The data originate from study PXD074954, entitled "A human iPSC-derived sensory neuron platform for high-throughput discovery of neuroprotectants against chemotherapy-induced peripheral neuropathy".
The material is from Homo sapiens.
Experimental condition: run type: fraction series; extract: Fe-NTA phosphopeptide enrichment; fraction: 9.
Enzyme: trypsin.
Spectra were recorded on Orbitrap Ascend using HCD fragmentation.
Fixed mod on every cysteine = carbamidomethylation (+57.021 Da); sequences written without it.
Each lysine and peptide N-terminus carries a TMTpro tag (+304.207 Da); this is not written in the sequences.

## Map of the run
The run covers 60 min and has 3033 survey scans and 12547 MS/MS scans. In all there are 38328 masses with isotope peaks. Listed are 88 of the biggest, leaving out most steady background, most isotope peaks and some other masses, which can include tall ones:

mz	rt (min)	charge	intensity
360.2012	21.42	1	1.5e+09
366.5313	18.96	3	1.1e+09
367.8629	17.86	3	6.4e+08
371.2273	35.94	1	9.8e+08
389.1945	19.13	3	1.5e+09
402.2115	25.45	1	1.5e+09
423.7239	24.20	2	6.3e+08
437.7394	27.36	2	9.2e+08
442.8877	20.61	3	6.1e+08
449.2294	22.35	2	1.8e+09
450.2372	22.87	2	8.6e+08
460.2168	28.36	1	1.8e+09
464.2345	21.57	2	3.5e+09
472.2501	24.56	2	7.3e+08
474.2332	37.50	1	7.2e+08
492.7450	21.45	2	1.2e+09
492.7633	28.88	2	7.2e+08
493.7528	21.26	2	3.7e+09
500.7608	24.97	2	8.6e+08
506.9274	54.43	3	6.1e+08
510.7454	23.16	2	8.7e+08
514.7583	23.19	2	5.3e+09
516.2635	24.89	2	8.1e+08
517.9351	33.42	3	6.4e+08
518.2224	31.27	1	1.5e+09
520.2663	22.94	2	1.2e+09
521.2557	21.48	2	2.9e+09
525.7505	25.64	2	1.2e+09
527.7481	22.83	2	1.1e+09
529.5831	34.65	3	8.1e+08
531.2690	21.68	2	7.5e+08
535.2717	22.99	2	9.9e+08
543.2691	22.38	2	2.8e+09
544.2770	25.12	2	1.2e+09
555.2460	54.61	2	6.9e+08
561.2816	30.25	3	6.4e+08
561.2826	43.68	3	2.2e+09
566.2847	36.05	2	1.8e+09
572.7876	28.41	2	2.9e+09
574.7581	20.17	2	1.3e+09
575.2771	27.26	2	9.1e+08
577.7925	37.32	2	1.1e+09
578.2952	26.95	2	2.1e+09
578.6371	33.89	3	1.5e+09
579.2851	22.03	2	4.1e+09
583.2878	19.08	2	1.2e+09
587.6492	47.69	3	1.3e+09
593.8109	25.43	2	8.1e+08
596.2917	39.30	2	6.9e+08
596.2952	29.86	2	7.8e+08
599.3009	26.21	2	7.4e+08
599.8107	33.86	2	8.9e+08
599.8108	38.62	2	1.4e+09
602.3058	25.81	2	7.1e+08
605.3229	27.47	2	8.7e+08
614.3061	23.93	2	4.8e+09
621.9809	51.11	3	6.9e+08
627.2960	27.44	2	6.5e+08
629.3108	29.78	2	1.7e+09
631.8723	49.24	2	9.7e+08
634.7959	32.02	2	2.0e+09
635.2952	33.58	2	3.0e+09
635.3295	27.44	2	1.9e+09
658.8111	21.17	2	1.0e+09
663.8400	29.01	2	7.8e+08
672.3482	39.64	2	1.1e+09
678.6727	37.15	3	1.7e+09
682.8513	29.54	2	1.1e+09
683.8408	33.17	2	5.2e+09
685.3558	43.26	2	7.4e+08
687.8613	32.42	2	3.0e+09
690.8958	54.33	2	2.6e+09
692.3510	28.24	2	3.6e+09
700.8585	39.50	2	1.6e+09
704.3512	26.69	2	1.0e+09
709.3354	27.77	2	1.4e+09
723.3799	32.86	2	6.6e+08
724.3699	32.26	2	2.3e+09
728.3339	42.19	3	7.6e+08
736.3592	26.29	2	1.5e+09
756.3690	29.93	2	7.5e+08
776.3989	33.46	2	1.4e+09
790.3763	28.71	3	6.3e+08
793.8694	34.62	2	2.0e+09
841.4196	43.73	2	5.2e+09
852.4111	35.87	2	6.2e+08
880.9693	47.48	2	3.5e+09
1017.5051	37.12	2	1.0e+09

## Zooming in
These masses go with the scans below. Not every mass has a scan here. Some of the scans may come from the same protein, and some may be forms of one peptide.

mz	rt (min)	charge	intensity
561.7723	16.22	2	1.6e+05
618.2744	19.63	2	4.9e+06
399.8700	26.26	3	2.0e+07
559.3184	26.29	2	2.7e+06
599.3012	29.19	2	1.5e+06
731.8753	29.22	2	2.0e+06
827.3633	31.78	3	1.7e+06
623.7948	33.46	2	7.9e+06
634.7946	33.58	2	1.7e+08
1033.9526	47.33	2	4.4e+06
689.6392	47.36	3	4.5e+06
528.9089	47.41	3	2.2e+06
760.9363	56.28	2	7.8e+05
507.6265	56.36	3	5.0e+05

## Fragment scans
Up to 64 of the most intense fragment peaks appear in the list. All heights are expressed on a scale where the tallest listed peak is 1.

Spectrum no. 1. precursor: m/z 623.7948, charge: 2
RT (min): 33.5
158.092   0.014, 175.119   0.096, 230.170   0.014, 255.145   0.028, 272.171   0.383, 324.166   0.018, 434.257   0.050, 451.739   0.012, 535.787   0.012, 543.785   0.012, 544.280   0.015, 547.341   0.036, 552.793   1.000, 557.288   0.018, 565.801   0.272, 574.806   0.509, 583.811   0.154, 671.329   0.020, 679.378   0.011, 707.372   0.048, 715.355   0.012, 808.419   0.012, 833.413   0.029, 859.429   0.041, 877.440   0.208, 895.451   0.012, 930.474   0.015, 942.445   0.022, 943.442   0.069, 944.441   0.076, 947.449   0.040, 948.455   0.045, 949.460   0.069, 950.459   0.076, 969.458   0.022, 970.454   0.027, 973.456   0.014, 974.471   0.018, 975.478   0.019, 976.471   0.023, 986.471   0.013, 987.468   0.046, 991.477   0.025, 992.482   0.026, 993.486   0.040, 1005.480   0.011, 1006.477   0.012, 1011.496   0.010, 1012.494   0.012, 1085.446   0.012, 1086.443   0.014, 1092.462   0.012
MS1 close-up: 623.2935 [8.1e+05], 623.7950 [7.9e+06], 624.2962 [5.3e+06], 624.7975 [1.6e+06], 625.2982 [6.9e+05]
Proposed peptide: ELCTS(ph)PR
Probability: 99%
Could also be: -
Fragment annotation: 158.092 (y1-NH3); 175.119 (y1); 255.145 (y2-NH3); 272.171 (y2); 434.257 (b1); 547.341 (b2); 574.806 (parent-H3PO4(2+)); 679.378 (a3); 707.372 (b3); 715.355 (y6-H3PO4); 808.419 (b4); 877.440 (b5-H3PO4)

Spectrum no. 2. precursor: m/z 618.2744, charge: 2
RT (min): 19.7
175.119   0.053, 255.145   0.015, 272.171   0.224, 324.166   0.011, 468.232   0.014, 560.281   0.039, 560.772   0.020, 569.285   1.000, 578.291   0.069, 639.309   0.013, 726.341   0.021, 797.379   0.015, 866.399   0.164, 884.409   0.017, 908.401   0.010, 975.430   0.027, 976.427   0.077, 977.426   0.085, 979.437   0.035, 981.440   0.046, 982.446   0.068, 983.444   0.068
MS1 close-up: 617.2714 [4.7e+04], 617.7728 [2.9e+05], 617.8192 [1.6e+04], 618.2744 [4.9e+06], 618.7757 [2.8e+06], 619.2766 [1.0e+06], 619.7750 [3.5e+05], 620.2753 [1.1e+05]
Proposed peptide: SCSSAS(ph)PR
Probability: 99%
Could also be: -
Fragment annotation: 175.119 (y1); 255.145 (y2-NH3); 272.171 (y2); 569.285 (parent-H3PO4(2+)); 639.309 (b3); 726.341 (b4); 797.379 (b5); 866.399 (b6-H3PO4)

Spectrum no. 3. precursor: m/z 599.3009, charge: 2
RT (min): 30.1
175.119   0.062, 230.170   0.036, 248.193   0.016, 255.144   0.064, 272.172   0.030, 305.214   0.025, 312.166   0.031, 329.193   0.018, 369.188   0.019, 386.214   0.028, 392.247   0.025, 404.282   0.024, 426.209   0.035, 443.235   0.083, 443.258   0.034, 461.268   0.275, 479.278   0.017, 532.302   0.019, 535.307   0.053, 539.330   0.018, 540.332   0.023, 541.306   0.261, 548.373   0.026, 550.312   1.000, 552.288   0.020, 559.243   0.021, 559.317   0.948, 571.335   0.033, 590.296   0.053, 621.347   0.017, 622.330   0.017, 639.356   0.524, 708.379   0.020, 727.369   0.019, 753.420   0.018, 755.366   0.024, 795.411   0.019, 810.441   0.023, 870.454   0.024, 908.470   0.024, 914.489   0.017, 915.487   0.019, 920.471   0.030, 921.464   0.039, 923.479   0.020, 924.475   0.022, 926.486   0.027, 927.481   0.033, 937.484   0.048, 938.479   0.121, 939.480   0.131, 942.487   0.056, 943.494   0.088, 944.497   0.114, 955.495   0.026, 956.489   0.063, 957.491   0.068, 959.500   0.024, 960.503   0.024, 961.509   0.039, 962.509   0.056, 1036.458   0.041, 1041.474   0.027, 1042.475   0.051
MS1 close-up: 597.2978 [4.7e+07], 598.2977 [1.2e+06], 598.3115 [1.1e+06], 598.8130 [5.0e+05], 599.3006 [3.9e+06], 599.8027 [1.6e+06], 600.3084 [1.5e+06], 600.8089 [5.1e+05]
Proposed peptide: SS(ph)PVGGGPR
Probability: 99%
Could also be: -
Fragment annotation: 175.119 (y1); 255.144 (y2-NH3); 272.172 (y2); 305.214 (cleaved tag); 312.166 (y3-NH3); 329.193 (y3); 369.188 (y4-NH3); 386.214 (y4); 392.247 (b1); 426.209 (y5-NH3); 443.235 (y5); 461.268 (b2-H3PO4); 550.312 (parent-H3PO4(2+)); 559.243 (b2); 590.296 (parent-H2O(2+)); 622.330 (y7-NH3); 639.356 (y7); 708.379 (y8-H3PO4); 727.369 (a4); 755.366 (b4)

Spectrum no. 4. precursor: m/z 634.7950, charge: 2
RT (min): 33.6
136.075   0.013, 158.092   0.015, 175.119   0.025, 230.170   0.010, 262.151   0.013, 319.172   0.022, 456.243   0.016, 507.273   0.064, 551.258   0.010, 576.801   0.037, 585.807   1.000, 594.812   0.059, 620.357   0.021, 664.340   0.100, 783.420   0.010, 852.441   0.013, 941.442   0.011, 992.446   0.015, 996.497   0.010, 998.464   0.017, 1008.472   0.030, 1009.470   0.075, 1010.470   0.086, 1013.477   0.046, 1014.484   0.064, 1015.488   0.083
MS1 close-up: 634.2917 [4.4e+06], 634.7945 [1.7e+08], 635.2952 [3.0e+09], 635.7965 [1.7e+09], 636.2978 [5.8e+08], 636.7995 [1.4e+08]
Proposed peptide: SDLYS(ph)SGR
Probability: 95%
Could also be: -
Fragment annotation: 136.075 (imm. Y); 158.092 (y1-NH3); 175.119 (y1); 319.172 (y3); 507.273 (b2); 551.258 (y5-H3PO4); 585.807 (parent-H3PO4(2+)); 620.357 (b3); 664.340 (y6-H3PO4); 783.420 (b4); 852.441 (b5-H3PO4); 996.497 (b7-H3PO4)

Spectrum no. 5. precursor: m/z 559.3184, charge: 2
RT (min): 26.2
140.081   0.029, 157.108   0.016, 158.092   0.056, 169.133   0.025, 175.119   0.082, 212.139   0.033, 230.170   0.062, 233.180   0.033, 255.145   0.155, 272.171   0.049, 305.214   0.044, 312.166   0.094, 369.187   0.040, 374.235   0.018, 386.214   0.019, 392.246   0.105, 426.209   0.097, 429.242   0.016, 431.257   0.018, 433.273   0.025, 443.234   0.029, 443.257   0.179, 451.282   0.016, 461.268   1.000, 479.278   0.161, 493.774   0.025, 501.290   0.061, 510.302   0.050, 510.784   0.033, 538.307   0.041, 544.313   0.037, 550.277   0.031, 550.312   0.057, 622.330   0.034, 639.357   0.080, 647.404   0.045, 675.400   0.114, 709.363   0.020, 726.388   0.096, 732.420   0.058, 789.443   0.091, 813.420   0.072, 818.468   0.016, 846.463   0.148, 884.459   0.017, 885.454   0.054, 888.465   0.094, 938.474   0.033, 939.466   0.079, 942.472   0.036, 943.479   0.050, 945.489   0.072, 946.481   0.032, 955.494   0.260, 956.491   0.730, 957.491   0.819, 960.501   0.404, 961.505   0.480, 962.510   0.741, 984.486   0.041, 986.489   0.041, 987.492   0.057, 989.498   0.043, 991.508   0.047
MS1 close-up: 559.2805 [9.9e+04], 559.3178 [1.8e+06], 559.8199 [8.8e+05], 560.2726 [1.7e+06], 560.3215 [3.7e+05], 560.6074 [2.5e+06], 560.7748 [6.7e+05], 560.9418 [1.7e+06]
Relative to scan 3, the neutral mass is about 79.96 Da lighter. Recurring here: scan 3's b1, y1, y2, y4, y5 and y7. Moved by the same mass: that scan's b2 to 479.278, b4 to 675.400.
Proposed peptide: SSPVGGGPR
Probability: 99%
Could also be: -
Fragment annotation: 157.108 (y1-H2O); 158.092 (y1-NH3); 175.119 (y1); 255.145 (y2-NH3); 272.171 (y2); 305.214 (cleaved tag); 312.166 (y3-NH3); 369.187 (y4-NH3); 386.214 (y4); 392.246 (b1); 426.209 (y5-NH3); 443.234 (y5); 451.282 (a2); 461.268 (b2-H2O); 479.278 (b2); 550.312 (parent-H2O(2+)); 622.330 (y7-NH3); 639.357 (y7); 647.404 (a4); 675.400 (b4); 709.363 (y8-NH3); 726.388 (y8); 732.420 (b5); 789.443 (b6); 818.468 (a7); 846.463 (b7)

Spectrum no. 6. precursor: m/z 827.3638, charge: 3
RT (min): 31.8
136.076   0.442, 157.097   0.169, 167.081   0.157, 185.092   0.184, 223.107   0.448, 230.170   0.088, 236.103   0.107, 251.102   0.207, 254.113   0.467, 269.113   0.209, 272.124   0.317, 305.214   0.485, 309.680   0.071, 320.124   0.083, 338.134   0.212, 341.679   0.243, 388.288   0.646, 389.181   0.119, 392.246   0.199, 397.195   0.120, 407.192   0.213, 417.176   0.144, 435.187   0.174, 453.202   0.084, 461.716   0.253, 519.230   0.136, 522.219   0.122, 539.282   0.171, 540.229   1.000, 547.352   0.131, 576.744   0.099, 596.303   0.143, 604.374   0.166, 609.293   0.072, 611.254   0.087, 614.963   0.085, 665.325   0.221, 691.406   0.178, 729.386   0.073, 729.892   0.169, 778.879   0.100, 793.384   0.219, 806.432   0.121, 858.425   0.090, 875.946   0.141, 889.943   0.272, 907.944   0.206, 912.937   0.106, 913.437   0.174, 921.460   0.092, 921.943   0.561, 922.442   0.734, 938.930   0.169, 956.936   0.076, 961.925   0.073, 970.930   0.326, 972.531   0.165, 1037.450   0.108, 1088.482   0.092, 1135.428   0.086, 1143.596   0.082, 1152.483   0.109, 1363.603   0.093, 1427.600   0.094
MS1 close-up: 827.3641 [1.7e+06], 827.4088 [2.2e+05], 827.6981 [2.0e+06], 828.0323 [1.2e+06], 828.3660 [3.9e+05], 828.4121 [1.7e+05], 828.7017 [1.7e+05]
Proposed peptide: SM(ox)GS(ph)QEDDSGNKPSSYS
Probability: 99%
Could also be: -
Fragment annotation: 136.076 (imm. Y); 157.097 (PS-CO internal); 167.081 (PS-H2O internal); 185.092 (PS internal); 251.102 (y2-H2O); 254.113 (PSS-H2O internal); 269.113 (y2); 272.124 (PSS internal); 305.214 (cleaved tag); 338.134 (y3-H2O); 392.246 (b1); 435.187 (PSSY internal); 522.219 (y5-H2O); 539.282 (b2); 540.229 (y5); 547.352 (NK internal); 596.303 (b3); 604.374 (GNK internal); 665.325 (b4-H3PO4); 691.406 (SGNK internal); 793.384 (b5-H3PO4); 921.943 (b12-H3PO4(2+)); 922.442 (b12-H3PO4(2+)+i); 961.925 (b12-H2O(2+)); 970.930 (b12(2+)); 972.531 (y6); 1037.450 (b7-H3PO4); 1135.428 (b7); 1143.596 (y8); 1152.483 (b8-H3PO4)

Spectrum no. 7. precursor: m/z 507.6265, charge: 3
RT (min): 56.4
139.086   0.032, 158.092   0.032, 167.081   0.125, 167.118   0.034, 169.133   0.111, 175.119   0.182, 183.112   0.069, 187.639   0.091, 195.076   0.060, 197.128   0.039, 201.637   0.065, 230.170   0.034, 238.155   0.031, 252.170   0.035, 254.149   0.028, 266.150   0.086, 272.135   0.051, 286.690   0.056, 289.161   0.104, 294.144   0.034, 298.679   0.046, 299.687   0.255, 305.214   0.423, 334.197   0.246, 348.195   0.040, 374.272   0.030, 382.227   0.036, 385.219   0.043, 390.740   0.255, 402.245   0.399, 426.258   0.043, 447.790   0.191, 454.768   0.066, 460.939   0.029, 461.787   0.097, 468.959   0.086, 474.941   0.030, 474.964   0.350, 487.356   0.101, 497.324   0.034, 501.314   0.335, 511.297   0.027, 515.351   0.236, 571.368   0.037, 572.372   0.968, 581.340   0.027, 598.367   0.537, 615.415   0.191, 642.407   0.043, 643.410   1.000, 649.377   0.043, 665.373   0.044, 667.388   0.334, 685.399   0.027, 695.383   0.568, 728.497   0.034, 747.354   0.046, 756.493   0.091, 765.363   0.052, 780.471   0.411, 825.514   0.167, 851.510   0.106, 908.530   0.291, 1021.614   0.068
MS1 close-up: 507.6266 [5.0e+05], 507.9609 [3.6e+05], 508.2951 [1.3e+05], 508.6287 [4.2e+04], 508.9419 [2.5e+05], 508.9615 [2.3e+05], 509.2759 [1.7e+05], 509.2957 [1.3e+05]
Proposed peptide: PLGAIS(ph)PVLNR
Probability: 90%
Could also be: -
Fragment annotation: 158.092 (y1-NH3); 169.133 (PV-CO internal); 175.119 (y1); 197.128 (PV internal); 272.135 (y2-NH3); 289.161 (y2); 299.687 (y5(2+)); 305.214 (cleaved tag); 334.197 (y6-H3PO4(2+)); 374.272 (a1); 385.219 (y3-NH3); 390.740 (y7-H3PO4(2+)); 402.245 (y3); 426.258 (y8-H3PO4(2+)); 454.768 (y9-H3PO4(2+)); 474.964 (parent-H3PO4(3+)); 487.356 (a2); 501.314 (y4); 515.351 (b2); 572.372 (b3); 581.340 (y5-NH3); 598.367 (y5); 615.415 (a4); 643.410 (b4); 667.388 (y6-H3PO4); 728.497 (a5); 747.354 (y6-H2O); 756.493 (b5); 765.363 (y6); 780.471 (y7-H3PO4); 825.514 (b6-H3PO4); 851.510 (y8-H3PO4); 908.530 (y9-H3PO4); 1021.614 (y10-H3PO4)

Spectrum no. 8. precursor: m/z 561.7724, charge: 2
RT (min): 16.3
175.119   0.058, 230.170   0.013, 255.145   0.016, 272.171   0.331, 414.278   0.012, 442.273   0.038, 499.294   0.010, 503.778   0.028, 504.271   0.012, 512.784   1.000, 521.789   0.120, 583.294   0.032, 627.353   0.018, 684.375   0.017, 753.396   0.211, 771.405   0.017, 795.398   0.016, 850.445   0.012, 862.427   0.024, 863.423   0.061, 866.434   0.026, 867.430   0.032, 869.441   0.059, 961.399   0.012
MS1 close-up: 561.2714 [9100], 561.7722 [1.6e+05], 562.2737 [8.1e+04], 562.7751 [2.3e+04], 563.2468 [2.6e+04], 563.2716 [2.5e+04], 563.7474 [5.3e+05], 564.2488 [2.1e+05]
Proposed peptide: HGGAGS(ph)PR
Probability: 99%
Could also be: -
Fragment annotation: 175.119 (y1); 255.145 (y2-NH3); 272.171 (y2); 414.278 (a1); 442.273 (b1); 499.294 (b2); 512.784 (parent-H3PO4(2+)); 583.294 (y7-H3PO4); 627.353 (b4); 684.375 (b5); 753.396 (b6-H3PO4); 850.445 (b7-H3PO4)

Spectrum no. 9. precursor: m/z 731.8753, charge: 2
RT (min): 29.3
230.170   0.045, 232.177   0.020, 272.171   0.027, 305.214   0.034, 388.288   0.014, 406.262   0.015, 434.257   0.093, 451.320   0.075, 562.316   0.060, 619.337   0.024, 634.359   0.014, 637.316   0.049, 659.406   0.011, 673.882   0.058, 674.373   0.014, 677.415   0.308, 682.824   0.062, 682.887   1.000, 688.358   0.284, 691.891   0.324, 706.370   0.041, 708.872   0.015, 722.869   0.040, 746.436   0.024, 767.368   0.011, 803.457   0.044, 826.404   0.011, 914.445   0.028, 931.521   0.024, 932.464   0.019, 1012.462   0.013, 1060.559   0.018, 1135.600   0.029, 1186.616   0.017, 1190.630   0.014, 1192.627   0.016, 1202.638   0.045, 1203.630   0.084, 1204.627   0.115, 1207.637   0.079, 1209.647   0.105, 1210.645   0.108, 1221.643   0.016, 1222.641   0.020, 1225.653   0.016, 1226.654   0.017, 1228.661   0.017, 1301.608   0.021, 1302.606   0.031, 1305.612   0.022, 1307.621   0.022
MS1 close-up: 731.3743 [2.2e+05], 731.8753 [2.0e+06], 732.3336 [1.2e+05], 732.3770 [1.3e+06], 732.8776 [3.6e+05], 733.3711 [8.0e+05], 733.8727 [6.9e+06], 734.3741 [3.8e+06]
Proposed peptide: EQGS(ph)PEK
Probability: 98%
Could also be: -
Fragment annotation: 305.214 (cleaved tag); 406.262 (a1); 434.257 (b1); 451.320 (y1); 562.316 (b2); 619.337 (b3); 659.406 (y3-H2O); 677.415 (y3); 682.887 (parent-H3PO4(2+)); 688.358 (b4-H3PO4); 722.869 (parent-H2O(2+)); 746.436 (y4-H3PO4); 803.457 (y5-H3PO4); 826.404 (y4-H2O); 914.445 (b6-H3PO4); 931.521 (y6-H3PO4); 1012.462 (y6-NH3)

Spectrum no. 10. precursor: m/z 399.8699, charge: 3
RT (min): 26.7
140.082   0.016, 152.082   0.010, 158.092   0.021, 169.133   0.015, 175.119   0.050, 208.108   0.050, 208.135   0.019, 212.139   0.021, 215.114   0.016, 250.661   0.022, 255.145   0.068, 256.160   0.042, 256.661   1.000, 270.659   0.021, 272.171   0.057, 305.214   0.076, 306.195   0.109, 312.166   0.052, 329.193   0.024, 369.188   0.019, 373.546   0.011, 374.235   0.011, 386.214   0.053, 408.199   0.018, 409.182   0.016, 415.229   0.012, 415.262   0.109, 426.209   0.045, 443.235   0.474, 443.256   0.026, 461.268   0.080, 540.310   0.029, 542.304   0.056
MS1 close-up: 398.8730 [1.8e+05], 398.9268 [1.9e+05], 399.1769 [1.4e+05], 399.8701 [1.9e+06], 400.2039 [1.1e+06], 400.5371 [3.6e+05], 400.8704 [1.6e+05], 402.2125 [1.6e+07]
Same neutral mass as scan 3, in a different charge state, but 3 min earlier. Shared peaks include scan 3's y1, y2, y3, y4 and y5.
Proposed peptide: SS(ph)PVGGGPR
Probability: 65%
Could also be: S(ph)SPVGGGPR (35%)
The doubt is over which residue is modified.
Fragment annotation (top candidate): 158.092 (y1-NH3); 175.119 (y1); 255.145 (y2-NH3); 272.171 (y2); 305.214 (cleaved tag); 312.166 (y3-NH3); 329.193 (y3); 369.188 (y4-NH3); 386.214 (y4); 426.209 (y5-NH3); 443.235 (y5); 461.268 (b2-H3PO4); 542.304 (y6)

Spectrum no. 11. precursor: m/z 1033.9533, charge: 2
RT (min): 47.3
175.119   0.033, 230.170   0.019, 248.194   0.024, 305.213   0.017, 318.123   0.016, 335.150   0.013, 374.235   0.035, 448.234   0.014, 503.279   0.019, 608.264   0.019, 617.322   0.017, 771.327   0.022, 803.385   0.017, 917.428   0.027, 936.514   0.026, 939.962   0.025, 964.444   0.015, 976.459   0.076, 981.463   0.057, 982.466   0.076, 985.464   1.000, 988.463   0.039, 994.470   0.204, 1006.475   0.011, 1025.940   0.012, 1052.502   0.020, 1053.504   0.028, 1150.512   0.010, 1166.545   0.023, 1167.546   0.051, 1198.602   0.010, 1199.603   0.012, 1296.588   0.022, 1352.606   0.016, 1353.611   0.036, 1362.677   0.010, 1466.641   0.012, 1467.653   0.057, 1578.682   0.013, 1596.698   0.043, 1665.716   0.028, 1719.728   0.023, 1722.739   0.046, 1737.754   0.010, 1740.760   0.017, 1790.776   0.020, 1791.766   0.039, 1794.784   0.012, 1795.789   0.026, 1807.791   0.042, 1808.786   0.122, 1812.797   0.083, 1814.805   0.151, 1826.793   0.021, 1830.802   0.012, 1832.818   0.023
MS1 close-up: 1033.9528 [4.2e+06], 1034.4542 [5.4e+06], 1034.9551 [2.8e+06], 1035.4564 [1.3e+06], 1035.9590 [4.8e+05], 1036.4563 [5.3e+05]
Proposed peptide: S(ph)ENGENAPIYCICR
Probability: 99%
Could also be: -
Fragment annotation: 175.119 (y1); 305.213 (cleaved tag); 318.123 (y2-NH3); 335.150 (y2); 448.234 (y3); 503.279 (b2-H3PO4); 608.264 (y4); 617.322 (b3-H3PO4); 771.327 (y5); 803.385 (b5-H3PO4); 917.428 (b6-H3PO4); 964.444 (y7-NH3); 981.463 (y7); 988.463 (b7-H3PO4); 1052.502 (y8); 1166.545 (y9); 1198.602 (b9-H3PO4); 1199.603 (b9-H3PO4+i); 1296.588 (b9); 1352.606 (y11); 1466.641 (y12)

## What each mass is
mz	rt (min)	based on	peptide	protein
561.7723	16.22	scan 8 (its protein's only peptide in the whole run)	HGGAGS(ph)PR	CPEB2 (rests on one peptide)
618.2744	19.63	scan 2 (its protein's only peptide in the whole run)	SCSSAS(ph)PR	EBF4 (rests on one peptide)
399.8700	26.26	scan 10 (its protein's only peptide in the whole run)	SS(ph)PVGGGPR (site uncertain)	CDC42EP1 (rests on one peptide)
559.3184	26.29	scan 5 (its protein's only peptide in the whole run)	SSPVGGGPR	CDC42EP1 (rests on one peptide)
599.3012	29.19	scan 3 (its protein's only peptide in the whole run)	SS(ph)PVGGGPR	CDC42EP1 (rests on one peptide)
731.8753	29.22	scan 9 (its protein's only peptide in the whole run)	EQGS(ph)PEK	KCNB1 (rests on one peptide)
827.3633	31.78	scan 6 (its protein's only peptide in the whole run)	SM(ox)GS(ph)QEDDSGNKPSSYS	COPS3 (rests on one peptide)
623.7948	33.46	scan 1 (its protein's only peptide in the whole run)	ELCTS(ph)PR	CDR2L (rests on one peptide)
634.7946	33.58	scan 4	SDLYS(ph)SGR	RBMX
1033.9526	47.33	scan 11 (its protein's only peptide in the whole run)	S(ph)ENGENAPIYCICR	CXXC1 (rests on one peptide)
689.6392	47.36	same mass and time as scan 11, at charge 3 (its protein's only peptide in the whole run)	S(ph)ENGENAPIYCICR	CXXC1 (rests on one peptide)
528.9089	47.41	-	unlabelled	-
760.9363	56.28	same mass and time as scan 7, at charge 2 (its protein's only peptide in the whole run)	PLGAIS(ph)PVLNR	PDZD8 (rests on one peptide)
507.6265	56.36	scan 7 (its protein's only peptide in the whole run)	PLGAIS(ph)PVLNR	PDZD8 (rests on one peptide)